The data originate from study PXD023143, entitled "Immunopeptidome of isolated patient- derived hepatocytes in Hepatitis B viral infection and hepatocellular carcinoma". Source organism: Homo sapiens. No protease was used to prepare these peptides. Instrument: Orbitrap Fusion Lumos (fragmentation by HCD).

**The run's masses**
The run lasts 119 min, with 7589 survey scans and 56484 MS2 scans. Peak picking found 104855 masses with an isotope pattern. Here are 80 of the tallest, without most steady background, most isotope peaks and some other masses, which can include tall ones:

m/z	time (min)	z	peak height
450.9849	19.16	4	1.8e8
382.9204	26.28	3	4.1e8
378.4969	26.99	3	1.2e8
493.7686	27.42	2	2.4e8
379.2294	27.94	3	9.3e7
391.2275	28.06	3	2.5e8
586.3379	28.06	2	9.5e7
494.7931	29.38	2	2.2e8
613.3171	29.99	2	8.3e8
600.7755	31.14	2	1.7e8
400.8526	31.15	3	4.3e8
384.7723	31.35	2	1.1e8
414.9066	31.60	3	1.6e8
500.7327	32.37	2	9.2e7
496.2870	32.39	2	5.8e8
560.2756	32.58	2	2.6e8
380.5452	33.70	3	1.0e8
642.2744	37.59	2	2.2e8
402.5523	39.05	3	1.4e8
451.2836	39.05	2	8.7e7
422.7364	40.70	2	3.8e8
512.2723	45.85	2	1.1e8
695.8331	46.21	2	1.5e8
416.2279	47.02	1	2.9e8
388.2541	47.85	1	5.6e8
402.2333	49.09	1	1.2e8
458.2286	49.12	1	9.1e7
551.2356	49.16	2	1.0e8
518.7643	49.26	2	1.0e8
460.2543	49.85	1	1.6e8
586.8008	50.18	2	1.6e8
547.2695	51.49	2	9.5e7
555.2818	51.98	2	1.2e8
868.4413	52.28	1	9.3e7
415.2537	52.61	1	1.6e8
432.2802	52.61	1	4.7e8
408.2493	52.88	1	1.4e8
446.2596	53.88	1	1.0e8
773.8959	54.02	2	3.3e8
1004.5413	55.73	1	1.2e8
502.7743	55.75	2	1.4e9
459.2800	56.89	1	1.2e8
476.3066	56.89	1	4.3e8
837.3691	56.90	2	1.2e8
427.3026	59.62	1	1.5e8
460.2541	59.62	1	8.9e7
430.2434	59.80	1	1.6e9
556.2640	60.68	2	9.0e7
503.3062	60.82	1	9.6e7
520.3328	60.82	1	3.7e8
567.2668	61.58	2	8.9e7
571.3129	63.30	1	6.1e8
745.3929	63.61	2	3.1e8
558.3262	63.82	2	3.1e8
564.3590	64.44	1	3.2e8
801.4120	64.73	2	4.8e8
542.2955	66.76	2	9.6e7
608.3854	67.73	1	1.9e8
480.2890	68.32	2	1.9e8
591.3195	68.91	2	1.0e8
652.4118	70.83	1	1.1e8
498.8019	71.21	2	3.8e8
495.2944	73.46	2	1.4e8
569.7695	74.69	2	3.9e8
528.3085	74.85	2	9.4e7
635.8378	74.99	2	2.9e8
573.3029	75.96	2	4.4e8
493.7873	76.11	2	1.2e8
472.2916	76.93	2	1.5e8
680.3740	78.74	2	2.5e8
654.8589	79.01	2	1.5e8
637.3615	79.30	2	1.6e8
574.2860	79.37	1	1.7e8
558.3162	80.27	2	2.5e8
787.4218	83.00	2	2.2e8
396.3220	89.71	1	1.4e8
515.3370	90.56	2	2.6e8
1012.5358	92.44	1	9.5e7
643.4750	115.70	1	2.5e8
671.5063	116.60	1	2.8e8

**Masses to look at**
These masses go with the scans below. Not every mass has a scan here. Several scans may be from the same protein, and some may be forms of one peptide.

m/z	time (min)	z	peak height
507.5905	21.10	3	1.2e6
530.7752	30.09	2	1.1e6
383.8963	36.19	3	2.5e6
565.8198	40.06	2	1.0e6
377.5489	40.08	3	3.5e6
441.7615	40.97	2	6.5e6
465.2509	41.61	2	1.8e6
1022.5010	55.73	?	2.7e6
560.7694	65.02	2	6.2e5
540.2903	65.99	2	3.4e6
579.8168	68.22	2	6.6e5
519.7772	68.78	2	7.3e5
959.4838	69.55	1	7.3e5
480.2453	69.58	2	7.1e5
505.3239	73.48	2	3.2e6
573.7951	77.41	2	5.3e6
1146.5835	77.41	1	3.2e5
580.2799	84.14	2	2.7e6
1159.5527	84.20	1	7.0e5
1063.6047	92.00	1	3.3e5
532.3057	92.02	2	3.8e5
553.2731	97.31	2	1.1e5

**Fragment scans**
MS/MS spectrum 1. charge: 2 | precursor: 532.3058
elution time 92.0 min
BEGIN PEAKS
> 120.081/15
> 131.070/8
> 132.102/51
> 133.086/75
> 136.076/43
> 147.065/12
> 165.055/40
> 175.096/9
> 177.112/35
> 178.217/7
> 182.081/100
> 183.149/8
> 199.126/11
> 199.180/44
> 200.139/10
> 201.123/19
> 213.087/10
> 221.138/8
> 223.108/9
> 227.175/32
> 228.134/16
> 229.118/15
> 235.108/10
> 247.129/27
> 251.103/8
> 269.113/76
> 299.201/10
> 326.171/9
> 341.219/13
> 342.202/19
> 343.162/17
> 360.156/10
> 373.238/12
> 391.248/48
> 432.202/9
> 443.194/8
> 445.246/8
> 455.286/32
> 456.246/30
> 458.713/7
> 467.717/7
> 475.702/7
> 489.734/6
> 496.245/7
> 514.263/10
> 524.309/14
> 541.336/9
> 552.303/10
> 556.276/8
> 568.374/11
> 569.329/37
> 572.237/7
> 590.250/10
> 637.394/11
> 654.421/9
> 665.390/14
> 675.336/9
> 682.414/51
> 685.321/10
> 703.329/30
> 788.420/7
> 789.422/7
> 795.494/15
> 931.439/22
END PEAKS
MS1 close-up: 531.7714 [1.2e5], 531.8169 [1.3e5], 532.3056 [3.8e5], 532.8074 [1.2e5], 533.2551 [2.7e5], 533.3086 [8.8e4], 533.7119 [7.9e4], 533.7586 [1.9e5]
Interpretation: ILLDLNISY 98%
From: Extended synaptotagmin-1 (ESYT1, Q9BSJ8)
Annotated peaks: immonium Y 136.076; y(1) 182.081; a(2) 199.180; b(2) 227.175; y(2)-H2O 251.103; y(2) 269.113; internal LNI 341.219; internal LLD 342.202; internal DLN 343.162; b(4) 455.286; internal LDLN 456.246; y(4) 496.245; b(5) 568.374; a(6) 654.421; b(6)-NH3 665.390; b(6) 682.414; b(7) 795.494

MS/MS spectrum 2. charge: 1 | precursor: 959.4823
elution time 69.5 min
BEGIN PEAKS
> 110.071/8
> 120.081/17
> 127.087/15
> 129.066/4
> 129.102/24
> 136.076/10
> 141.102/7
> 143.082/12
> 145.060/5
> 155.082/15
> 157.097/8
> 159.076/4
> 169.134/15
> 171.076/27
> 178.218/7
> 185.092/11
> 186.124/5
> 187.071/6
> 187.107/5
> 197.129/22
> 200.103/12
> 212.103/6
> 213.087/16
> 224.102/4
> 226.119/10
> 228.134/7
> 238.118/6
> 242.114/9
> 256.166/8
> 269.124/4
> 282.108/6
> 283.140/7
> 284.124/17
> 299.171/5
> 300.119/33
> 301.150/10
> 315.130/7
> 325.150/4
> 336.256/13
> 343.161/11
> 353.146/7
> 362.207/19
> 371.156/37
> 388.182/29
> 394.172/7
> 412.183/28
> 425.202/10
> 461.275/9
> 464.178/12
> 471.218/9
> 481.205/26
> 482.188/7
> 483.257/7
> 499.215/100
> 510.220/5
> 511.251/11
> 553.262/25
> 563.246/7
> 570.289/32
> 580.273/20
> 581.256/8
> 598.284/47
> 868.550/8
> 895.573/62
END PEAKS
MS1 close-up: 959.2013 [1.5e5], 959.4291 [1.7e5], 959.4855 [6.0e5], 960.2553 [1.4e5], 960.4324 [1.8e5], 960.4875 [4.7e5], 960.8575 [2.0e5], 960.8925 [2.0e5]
Interpretation: SPDAQVPVF 99%
From: Protein sel-1 homolog 1 (SEL1L, Q9UBV2)
Annotated peaks: immonium F 120.081; a(2) 157.097; b(2) 185.092; internal PDA 284.124; internal AQV 299.171; b(3) 300.119; internal DAQ 315.130; a(4) 343.161; b(4)-H2O 353.146; y(3) 362.207; b(4) 371.156; internal PDAQ 412.183; y(4) 461.275; a(5) 471.218; b(5)-H2O 481.205; b(5)-NH3 482.188; b(5) 499.215; internal PDAQV 511.251; a(6) 570.289; b(6)-H2O 580.273; b(6)-NH3 581.256; b(6) 598.284

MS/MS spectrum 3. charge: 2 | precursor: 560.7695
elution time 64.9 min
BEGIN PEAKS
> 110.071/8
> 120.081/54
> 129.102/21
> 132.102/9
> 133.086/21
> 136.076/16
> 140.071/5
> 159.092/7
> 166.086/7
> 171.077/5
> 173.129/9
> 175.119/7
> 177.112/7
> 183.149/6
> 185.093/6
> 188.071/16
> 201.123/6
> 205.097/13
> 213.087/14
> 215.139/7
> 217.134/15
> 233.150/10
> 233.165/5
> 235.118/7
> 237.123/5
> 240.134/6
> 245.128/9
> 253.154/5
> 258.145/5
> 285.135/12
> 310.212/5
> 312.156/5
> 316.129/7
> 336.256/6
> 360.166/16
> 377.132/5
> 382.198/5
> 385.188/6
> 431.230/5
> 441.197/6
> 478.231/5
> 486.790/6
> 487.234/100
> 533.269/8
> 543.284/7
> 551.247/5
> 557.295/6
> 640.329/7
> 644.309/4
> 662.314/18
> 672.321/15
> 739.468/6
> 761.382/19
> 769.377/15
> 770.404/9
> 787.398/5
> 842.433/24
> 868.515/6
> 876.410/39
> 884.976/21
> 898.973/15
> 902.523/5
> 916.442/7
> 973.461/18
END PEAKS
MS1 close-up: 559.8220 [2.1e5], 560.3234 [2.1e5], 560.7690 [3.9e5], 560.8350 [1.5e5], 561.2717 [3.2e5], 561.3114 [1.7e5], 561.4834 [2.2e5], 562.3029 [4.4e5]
Interpretation: FPDVEKAEW 99%
From: Extended synaptotagmin-1 (ESYT1, Q9BSJ8)
Annotated peaks: immonium F 120.081; immonium W 159.092; internal PD-CO 185.093; y(1) 205.097; internal PD 213.087; a(2) 217.134; internal EK-H2O 240.134; b(2) 245.128; internal EK 258.145; internal PDV 312.156; y(2)-H2O 316.129; internal PDVE 441.197; y(8)-H2O^2 478.231; y(8)^2 487.234; y(4) 533.269; internal PDVEKA 640.329; y(5)-H2O 644.309; y(5) 662.314; y(6) 761.382; b(7) 787.398; y(7) 876.410; b(8) 916.442; y(8) 973.461

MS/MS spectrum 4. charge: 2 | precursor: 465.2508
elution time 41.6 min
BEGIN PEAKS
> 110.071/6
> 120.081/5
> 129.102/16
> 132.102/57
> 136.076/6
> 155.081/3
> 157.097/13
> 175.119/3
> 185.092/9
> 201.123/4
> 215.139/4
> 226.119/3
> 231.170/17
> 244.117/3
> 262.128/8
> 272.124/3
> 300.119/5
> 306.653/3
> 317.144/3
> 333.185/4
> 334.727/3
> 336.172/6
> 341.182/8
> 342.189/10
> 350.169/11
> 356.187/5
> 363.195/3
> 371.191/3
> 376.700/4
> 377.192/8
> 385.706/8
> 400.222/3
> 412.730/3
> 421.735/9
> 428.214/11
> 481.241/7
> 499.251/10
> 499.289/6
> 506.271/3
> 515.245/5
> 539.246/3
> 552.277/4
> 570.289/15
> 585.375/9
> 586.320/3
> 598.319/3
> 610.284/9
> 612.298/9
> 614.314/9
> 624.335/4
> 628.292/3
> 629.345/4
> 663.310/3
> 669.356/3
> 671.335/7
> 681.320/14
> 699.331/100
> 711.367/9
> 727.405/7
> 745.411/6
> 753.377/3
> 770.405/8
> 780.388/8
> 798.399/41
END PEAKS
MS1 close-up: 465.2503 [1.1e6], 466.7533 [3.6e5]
Interpretation: SPDKAAEVL 99%
From: Hypermethylated in cancer 1 protein (HIC1, Q14526)
Annotated peaks: y(1) 132.102; a(2) 157.097; b(2) 185.092; y(2) 231.170; a(3) 272.124; b(3) 300.119; internal PDK 341.182; b(7)^2 350.169; internal AAEV 371.191; a(4) 400.222; y(8)-H2O^2 412.730; y(8)^2 421.735; b(4) 428.214; b(5)-H2O 481.241; b(5) 499.251; b(6)-H2O 552.277; b(6) 570.289; internal PDKAAE 612.298; a(7) 671.335; b(7)-H2O 681.320; b(7) 699.331; y(7)-H2O 727.405; y(7) 745.411; a(8) 770.405; b(8)-H2O 780.388; b(8) 798.399

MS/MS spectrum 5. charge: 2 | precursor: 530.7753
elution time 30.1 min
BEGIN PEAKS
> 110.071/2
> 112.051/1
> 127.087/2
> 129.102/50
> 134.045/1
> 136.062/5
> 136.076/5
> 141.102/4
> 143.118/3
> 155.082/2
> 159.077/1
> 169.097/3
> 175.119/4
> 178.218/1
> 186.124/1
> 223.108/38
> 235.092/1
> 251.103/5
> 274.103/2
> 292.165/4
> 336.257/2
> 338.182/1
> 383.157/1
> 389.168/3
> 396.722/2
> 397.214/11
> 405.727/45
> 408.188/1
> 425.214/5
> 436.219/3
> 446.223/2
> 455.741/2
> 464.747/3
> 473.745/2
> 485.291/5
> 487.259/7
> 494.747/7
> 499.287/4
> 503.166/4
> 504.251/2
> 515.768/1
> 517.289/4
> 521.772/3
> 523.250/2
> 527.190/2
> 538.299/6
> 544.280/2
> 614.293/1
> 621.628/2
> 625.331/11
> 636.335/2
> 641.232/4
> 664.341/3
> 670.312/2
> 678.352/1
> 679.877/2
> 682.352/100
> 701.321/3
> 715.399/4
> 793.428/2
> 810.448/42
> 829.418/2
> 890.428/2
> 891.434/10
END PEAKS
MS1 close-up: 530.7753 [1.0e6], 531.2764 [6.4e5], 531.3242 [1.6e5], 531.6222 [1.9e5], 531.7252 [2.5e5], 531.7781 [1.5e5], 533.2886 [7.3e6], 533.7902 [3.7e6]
Interpretation: SYKGSISYR 99%
From: Sterile alpha motif domain-containing protein 1 (SAMD1, Q6SPF0)
Annotated peaks: immonium Y 136.076; y(1) 175.119; internal KG 186.124; a(2) 223.108; b(2) 251.103; internal YK 292.165; y(2) 338.182; y(7)-H2O^2 396.722; y(7)-NH3^2 397.214; y(7)^2 405.727; y(3)-NH3 408.188; y(3) 425.214; b(4) 436.219; y(8)^2 487.259; parent-H2O^2 521.772; b(5) 523.250; y(4) 538.299; y(5) 625.331; b(6) 636.335; y(6)-H2O 664.341; y(6) 682.352; y(7)-NH3 793.428; y(7) 810.448

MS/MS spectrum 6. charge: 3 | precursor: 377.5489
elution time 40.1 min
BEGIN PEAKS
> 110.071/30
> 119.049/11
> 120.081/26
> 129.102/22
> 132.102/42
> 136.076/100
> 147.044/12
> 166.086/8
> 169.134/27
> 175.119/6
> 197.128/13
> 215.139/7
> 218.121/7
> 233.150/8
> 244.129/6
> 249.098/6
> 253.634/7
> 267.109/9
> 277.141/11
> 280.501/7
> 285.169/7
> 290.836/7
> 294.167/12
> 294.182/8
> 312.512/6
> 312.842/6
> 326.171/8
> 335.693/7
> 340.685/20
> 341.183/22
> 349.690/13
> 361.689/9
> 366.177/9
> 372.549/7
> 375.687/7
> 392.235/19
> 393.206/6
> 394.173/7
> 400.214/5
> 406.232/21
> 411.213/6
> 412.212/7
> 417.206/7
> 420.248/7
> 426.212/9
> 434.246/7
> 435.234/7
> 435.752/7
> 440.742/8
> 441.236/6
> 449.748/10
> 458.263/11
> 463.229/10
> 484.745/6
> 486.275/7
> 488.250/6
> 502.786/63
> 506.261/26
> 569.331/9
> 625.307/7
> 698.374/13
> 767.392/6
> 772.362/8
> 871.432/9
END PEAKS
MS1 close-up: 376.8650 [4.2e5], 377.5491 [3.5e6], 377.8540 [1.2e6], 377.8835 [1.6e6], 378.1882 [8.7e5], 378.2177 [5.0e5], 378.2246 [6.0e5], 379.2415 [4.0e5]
Interpretation: HRFKELSTL 99%
From: Spectrin alpha chain, non-erythrocytic 1 (SPTAN1, Q13813)
Annotated peaks: immonium H 110.071; immonium F 120.081; y(1) 132.102; y(2)-H2O 215.139; y(2) 233.150; b(2)-NH3 277.141; b(4)^2 285.169; b(2) 294.167; b(5)-H2O^2 340.685; b(5)^2 349.690; b(6)^2 406.232; b(7)-H2O^2 440.742; b(3) 441.236; b(7)^2 449.748; internal KELS 458.263; b(4) 569.331; b(5) 698.374

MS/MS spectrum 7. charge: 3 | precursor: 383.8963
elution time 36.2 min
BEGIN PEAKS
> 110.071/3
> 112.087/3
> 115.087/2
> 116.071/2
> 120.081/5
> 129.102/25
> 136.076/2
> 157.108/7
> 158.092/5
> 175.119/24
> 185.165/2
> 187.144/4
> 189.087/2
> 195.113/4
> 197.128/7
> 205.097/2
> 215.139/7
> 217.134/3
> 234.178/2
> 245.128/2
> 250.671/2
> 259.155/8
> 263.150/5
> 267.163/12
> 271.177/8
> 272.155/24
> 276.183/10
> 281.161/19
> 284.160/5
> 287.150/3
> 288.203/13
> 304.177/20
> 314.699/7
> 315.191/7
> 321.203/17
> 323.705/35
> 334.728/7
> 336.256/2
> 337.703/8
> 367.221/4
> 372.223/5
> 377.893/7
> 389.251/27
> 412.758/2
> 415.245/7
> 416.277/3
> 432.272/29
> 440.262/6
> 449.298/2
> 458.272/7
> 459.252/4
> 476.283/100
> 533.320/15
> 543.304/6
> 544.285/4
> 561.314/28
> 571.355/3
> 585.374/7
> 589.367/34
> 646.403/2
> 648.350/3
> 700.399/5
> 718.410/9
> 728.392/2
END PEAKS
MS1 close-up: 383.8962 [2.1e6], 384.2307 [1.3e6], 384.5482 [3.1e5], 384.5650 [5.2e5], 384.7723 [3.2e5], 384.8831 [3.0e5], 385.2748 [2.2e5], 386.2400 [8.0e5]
Interpretation: RFKELSTLR 99%
From: Spectrin alpha chain, non-erythrocytic 1 (SPTAN1, Q13813)
Annotated peaks: immonium R-NH3 112.087; immonium F 120.081; y(1)-H2O 157.108; y(1)-NH3 158.092; y(1) 175.119; internal TL-CO 187.144; internal ST 189.087; internal TL-H2O 197.128; internal TL 215.139; y(2)-NH3 271.177; b(4)-H2O^2 272.155; a(2) 276.183; b(4)^2 281.161; b(2)-NH3 287.150; y(2) 288.203; b(2) 304.177; b(5)^2 337.703; y(3)-NH3 372.223; parent-H2O^3 377.893; y(3) 389.251; b(3)-NH3 415.245; b(3) 432.272; y(4)-H2O 458.272; y(4)-NH3 459.252; y(4) 476.283; a(4) 533.320; b(4)-H2O 543.304; b(4)-NH3 544.285; b(4) 561.314; y(5)-H2O 571.355; y(5) 589.367; y(6)-H2O 700.399; y(6) 718.410

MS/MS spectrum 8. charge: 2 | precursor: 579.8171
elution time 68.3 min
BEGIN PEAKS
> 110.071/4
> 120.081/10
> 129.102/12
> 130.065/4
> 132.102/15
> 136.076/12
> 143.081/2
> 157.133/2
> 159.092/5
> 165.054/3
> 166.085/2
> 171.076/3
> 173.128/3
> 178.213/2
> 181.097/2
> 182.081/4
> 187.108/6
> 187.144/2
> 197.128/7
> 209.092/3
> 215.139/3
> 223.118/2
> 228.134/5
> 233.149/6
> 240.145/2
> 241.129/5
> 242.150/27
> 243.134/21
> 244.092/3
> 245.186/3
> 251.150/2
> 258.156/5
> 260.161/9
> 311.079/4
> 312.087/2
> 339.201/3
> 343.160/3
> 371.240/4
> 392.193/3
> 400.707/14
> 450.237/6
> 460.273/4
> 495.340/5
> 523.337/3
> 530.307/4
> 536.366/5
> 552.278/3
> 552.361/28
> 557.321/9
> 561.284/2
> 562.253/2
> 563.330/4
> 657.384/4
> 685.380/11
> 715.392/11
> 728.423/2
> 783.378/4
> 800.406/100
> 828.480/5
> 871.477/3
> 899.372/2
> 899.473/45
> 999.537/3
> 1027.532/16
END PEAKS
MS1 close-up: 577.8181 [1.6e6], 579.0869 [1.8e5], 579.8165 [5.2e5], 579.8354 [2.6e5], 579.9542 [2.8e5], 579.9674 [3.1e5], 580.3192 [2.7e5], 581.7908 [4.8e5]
Interpretation: TRIWQDVQL 99%
From: Syndetin (VPS50, Q96JG6)
Annotated peaks: y(1) 132.102; immonium W 159.092; internal VQ 228.134; b(2)-H2O 240.145; b(2)-NH3 241.129; y(2)-H2O 242.150; y(2)-NH3 243.134; internal QD 244.092; b(2) 258.156; y(2) 260.161; internal QDV 343.160; b(3) 371.240; b(6)-NH3^2 392.193; b(6)^2 400.707; b(7)^2 450.237; b(4) 557.321; a(5) 657.384; b(5) 685.380; b(6)-NH3 783.378; b(6) 800.406; a(7) 871.477; b(7) 899.473; a(8) 999.537; b(8) 1027.532

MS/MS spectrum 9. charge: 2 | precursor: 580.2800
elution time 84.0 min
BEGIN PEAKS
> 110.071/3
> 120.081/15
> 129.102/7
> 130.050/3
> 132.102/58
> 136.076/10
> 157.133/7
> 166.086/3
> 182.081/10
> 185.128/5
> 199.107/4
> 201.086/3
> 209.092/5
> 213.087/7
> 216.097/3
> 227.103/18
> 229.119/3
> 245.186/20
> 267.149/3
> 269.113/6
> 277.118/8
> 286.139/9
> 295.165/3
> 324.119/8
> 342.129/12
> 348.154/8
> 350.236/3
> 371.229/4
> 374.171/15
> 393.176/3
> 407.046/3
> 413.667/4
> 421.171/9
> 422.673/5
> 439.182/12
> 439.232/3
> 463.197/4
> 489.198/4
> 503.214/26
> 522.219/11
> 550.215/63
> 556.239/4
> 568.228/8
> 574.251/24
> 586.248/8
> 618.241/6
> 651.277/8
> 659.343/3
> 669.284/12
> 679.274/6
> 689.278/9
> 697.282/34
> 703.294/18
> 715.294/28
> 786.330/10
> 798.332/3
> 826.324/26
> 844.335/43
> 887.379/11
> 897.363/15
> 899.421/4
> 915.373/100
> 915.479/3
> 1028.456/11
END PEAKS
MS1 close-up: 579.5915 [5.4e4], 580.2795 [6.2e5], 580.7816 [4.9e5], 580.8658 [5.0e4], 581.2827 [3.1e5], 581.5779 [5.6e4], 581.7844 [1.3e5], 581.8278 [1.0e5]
Interpretation: EPDPEFEAIL 99%
From: Spectrin alpha chain, non-erythrocytic 1 (SPTAN1, Q13813)
Annotated peaks: immonium F 120.081; y(1) 132.102; internal AI-CO 157.133; internal AI 185.128; a(2) 199.107; internal EA 201.086; b(2)-H2O 209.092; internal PD 213.087; b(2) 227.103; y(2) 245.186; internal EF 277.118; b(3)-H2O 324.119; b(3) 342.129; internal FEA 348.154; internal PEF 374.171; b(4)-H2O 421.171; b(4) 439.182; internal DPEF 489.198; internal PEFE 503.214; b(5)-H2O 550.215; b(5) 568.228; internal PEFEA 574.251; internal PDPEF 586.248; b(6)-H2O 697.282; b(6) 715.294; b(7)-H2O 826.324; b(7) 844.335; a(8) 887.379; b(8)-H2O 897.363; b(8) 915.373; b(9) 1028.456

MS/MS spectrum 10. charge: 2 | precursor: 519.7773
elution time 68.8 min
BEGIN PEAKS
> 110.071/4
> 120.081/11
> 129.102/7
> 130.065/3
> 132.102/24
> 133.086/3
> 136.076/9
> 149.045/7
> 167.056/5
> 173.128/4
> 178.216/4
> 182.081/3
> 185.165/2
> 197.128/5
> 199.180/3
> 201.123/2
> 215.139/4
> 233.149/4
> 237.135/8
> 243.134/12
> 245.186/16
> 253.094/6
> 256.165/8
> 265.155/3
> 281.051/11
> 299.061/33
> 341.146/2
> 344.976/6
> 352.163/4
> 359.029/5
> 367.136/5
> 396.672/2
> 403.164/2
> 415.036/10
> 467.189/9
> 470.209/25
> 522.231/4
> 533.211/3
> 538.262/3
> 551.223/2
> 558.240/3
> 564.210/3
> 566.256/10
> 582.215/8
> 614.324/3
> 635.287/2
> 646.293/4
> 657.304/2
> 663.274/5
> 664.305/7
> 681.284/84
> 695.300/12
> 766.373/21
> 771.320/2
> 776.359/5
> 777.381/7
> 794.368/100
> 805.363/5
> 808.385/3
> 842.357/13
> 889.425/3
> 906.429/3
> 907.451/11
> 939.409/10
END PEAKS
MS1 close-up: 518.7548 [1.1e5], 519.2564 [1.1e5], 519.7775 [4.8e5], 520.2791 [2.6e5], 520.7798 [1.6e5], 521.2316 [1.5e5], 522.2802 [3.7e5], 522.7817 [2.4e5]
Interpretation: VHDDVDIIL 99%
From: Costars family protein ABRACL (ABRACL, Q9P1F3)
Annotated peaks: immonium H 110.071; y(1) 132.102; b(2) 237.135; y(2) 245.186; internal HD 253.094; b(6)^2 341.146; b(3) 352.163; b(4) 467.189; a(5) 538.262; b(5) 566.256; b(6)-H2O 663.274; b(6) 681.284; a(7) 766.373; b(7)-H2O 776.359; b(7) 794.368; b(8) 907.451

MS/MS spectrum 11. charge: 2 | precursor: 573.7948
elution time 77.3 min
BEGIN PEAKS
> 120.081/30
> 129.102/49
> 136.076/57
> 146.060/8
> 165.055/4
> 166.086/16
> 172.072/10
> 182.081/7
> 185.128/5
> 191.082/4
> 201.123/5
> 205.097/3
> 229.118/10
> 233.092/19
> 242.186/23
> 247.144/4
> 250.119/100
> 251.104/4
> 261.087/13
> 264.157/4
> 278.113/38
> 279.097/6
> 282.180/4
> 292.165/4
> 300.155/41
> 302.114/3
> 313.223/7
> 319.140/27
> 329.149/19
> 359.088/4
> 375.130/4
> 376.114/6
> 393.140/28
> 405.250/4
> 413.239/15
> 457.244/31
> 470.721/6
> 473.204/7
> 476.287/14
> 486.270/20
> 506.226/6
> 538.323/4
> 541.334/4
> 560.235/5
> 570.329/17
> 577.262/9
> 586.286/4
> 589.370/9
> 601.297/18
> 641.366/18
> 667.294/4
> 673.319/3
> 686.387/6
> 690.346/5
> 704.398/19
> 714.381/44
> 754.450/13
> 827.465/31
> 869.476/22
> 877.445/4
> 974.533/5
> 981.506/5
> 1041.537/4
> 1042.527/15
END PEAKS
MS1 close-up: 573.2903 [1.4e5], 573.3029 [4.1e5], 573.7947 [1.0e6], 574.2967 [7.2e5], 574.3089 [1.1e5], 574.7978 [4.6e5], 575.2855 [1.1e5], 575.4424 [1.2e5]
Interpretation: NYDLALKYF 99%
From: Protein sel-1 homolog 1 (SEL1L, Q9UBV2)
Annotated peaks: immonium F 120.081; immonium Y 136.076; y(1) 166.086; internal LA 185.128; internal DL-CO 201.123; internal DL 229.118; internal LK 242.186; a(2) 250.119; internal YD-CO 251.104; b(2)-NH3 261.087; b(2) 278.113; internal YD 279.097; internal KY 292.165; internal DLA 300.155; internal ALK 313.223; y(2) 329.149; b(3)-H2O 375.130; b(3)-NH3 376.114; b(3) 393.140; internal LKY 405.250; internal DLAL 413.239; y(3) 457.244; internal ALKY 476.287; b(4) 506.226; b(5)-NH3 560.235; y(4) 570.329; b(5) 577.262; y(5) 641.366; b(6)-NH3 673.319; b(6) 690.346; y(6) 754.450; y(7) 869.476; b(8) 981.506

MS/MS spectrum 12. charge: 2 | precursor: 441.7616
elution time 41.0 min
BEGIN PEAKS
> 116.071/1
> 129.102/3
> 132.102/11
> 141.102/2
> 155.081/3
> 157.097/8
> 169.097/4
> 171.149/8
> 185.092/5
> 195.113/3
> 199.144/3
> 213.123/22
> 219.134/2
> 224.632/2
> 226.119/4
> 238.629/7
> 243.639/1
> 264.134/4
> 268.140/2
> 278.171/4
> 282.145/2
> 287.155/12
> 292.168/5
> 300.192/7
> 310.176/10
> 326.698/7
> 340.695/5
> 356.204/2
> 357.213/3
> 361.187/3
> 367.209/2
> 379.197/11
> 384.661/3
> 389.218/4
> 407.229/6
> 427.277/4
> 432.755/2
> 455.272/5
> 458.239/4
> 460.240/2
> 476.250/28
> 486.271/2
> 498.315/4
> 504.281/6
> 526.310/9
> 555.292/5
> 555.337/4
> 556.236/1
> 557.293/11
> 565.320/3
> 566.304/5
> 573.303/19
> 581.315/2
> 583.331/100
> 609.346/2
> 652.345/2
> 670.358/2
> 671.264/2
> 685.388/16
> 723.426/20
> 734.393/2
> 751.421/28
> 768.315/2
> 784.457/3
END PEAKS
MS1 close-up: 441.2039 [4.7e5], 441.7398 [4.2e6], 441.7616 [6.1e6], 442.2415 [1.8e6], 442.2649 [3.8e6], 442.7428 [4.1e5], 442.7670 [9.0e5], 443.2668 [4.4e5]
Interpretation: QRAVAGPAL 99%
From: Collagen alpha-2(IV) chain (COL4A2, P08572)
Annotated peaks: y(1) 132.102; internal PA-CO 141.102; internal GP 155.081; internal PA 169.097; b(4)-H2O^2 219.134; internal AGP 226.119; b(2)-NH3 268.140; b(6)^2 292.168; y(3) 300.192; b(7)^2 340.695; b(3) 356.204; y(4) 357.213; b(8)-H2O^2 367.209; a(4) 427.277; parent-H2O^2 432.755; b(4) 455.272; a(5) 498.315; b(5) 526.310; a(6) 555.337; b(6)-H2O 565.320; b(6)-NH3 566.304; b(6) 583.331; a(8) 723.426; b(8)-NH3 734.393; b(8) 751.421

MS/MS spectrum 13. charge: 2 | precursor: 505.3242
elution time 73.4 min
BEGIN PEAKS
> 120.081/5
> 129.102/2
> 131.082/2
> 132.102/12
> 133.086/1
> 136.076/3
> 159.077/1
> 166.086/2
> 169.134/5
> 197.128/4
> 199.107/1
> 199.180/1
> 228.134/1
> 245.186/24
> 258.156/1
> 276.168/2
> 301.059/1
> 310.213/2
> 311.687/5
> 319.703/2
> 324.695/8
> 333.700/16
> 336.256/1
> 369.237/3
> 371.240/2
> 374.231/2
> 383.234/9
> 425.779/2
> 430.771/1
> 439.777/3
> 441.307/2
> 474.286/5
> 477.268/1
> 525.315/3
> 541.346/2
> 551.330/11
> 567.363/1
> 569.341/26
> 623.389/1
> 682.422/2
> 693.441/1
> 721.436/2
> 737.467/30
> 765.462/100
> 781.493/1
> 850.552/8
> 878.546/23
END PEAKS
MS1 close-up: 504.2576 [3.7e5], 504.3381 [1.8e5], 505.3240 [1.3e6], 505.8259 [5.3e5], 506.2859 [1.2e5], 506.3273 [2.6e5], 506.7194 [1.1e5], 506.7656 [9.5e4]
Interpretation: TRLPTPVLL 99%
From: MMS19 nucleotide excision repair protein homolog (MMS19, Q96T76)
Annotated peaks: y(1) 132.102; internal PV-CO 169.134; internal PV 197.128; internal PT 199.107; y(2) 245.186; b(2) 258.156; b(5)-H2O^2 276.168; internal PVL 310.213; b(6)-H2O^2 324.695; b(6)^2 333.700; b(3) 371.240; b(7)-H2O^2 374.231; b(7)^2 383.234; b(8)-H2O^2 430.771; b(8)^2 439.777; y(4) 441.307; a(5) 541.346; b(5)-H2O 551.330; b(5) 569.341; a(7) 737.467; b(7) 765.462; a(8) 850.552; b(8) 878.546

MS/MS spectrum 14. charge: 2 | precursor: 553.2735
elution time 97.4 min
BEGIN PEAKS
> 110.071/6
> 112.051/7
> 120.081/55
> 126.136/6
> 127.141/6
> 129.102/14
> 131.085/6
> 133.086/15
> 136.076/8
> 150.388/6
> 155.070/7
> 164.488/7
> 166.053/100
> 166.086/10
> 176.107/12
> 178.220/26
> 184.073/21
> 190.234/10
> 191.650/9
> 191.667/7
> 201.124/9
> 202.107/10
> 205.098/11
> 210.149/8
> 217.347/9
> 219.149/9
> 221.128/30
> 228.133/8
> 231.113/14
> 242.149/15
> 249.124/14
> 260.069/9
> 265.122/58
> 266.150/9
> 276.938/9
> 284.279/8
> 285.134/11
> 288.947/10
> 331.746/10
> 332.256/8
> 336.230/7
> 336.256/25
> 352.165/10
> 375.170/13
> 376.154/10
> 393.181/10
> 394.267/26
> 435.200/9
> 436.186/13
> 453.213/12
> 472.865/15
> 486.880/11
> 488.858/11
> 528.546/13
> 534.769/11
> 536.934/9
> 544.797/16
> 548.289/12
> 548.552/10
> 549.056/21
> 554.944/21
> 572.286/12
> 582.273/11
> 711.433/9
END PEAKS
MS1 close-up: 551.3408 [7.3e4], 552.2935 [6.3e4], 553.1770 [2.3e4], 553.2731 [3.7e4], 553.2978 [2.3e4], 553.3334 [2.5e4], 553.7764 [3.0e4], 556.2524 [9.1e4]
Interpretation: FTFGFIQVM[Oxidation] 95%
From: MMS19 nucleotide excision repair protein homolog (MMS19, Q96T76)
Annotated peaks: immonium F 120.081; y(1) 166.053; y(2)-CH4SO 201.124; a(2) 221.128; b(2)-H2O 231.113; b(2) 249.124; y(2) 265.122; internal FGF 352.165; y(3)-H2O 375.170; y(3)-NH3 376.154; y(3) 393.181; b(4)-H2O 435.200; b(4) 453.213; b(5)-H2O 582.273

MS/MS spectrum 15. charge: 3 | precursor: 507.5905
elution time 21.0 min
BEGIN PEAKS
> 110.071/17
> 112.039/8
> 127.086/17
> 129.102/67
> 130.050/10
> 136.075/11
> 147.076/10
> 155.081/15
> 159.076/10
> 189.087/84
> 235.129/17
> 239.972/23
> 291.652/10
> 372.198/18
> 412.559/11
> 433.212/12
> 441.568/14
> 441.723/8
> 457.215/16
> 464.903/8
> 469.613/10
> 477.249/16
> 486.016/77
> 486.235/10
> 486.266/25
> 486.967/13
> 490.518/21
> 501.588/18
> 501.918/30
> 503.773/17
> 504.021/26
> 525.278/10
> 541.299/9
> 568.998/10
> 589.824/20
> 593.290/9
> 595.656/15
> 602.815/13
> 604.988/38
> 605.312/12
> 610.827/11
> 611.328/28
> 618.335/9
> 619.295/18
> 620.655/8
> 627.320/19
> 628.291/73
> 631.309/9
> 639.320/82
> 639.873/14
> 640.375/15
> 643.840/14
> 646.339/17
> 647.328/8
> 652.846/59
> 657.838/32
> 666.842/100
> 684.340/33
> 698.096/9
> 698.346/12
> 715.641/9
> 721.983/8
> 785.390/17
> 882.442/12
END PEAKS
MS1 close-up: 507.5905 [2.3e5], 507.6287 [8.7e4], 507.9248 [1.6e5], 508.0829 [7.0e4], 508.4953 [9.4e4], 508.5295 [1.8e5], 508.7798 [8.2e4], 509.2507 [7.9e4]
Interpretation: no peptide assigned

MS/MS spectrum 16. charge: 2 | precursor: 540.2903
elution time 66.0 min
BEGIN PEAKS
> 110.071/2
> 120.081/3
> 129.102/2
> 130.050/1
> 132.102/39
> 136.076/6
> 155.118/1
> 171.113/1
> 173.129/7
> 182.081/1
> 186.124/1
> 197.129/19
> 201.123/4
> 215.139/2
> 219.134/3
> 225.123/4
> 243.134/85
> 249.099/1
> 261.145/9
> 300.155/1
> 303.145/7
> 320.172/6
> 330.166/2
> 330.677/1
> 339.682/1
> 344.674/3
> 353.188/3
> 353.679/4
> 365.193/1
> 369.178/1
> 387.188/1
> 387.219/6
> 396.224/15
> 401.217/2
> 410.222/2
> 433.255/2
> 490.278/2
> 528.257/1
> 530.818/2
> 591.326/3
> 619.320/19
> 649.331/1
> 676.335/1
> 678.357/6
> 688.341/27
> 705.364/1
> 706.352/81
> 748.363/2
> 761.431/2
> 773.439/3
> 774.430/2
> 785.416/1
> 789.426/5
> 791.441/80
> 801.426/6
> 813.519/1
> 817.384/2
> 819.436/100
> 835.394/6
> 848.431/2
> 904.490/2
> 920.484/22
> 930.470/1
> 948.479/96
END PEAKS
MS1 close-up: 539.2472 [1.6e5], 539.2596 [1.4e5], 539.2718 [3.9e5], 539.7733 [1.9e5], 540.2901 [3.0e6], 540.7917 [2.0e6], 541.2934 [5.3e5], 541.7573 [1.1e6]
Interpretation: YRIGESIEL 99%
From: Complement component C6 (C6, P13671)
Annotated peaks: y(1) 132.102; immonium Y 136.076; internal IG 171.113; internal SI-CO 173.129; internal SI 201.123; y(2)-H2O 243.134; y(2) 261.145; internal IGE 300.155; b(2)-NH3 303.145; b(2) 320.172; internal ESI 330.166; b(6)-H2O^2 344.674; b(6)^2 353.679; internal IGES 387.188; b(7)-H2O^2 401.217; b(7)^2 410.222; b(3) 433.255; b(4) 490.278; a(5) 591.326; b(5) 619.320; a(6) 678.357; b(6)-H2O 688.341; b(6) 706.352; a(7) 791.441; b(7)-H2O 801.426; b(7) 819.436; a(8) 920.484; b(8)-H2O 930.470; b(8) 948.479

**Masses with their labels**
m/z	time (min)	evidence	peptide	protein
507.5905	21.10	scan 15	unassigned	-
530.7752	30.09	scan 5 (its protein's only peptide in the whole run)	SYKGSISYR	SAMD1 (rests on one peptide)
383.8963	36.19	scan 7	RFKELSTLR	SPTAN1
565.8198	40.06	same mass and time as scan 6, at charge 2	HRFKELSTL	SPTAN1
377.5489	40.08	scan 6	HRFKELSTL	SPTAN1
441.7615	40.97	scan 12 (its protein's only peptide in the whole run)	QRAVAGPAL	COL4A2 (rests on one peptide)
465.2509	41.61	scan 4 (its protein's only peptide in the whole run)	SPDKAAEVL	HIC1 (rests on one peptide)
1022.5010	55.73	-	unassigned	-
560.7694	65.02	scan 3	FPDVEKAEW	ESYT1
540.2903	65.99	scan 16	YRIGESIEL	C6
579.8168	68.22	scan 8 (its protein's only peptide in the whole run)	TRIWQDVQL	VPS50 (rests on one peptide)
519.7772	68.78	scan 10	VHDDVDIIL	ABRACL
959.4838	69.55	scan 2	SPDAQVPVF	SEL1L
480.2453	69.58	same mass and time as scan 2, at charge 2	SPDAQVPVF	SEL1L
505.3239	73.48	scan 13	TRLPTPVLL	MMS19
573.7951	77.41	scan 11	NYDLALKYF	SEL1L
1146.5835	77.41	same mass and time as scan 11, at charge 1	NYDLALKYF	SEL1L
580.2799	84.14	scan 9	EPDPEFEAIL	SPTAN1
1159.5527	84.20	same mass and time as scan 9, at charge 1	EPDPEFEAIL	SPTAN1
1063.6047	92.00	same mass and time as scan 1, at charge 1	ILLDLNISY	ESYT1
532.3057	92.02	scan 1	ILLDLNISY	ESYT1
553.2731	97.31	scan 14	FTFGFIQVM[Oxidation]	MMS19

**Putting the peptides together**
- Scans 1 and 3: 2 peptides of Extended synaptotagmin-1 (ESYT1, Q9BSJ8). These scans cover residues 133-141 and 207-215 of its 1104 residues.
- Scans 2 and 11: 2 peptides of Protein sel-1 homolog 1 (SEL1L, Q9UBV2). These scans cover residues 466-474 and 698-706 of its 794 residues.
- Scans 6, 7 and 9: 3 peptides of Spectrin alpha chain, non-erythrocytic 1 (SPTAN1, Q13813). These scans cover residues 27-36 and 2366-2375 of its 2472 residues.
- Scans 13 and 14: 2 peptides of MMS19 nucleotide excision repair protein homolog (MMS19, Q96T76). These scans cover residues 173-181 and 982-990 of its 1030 residues.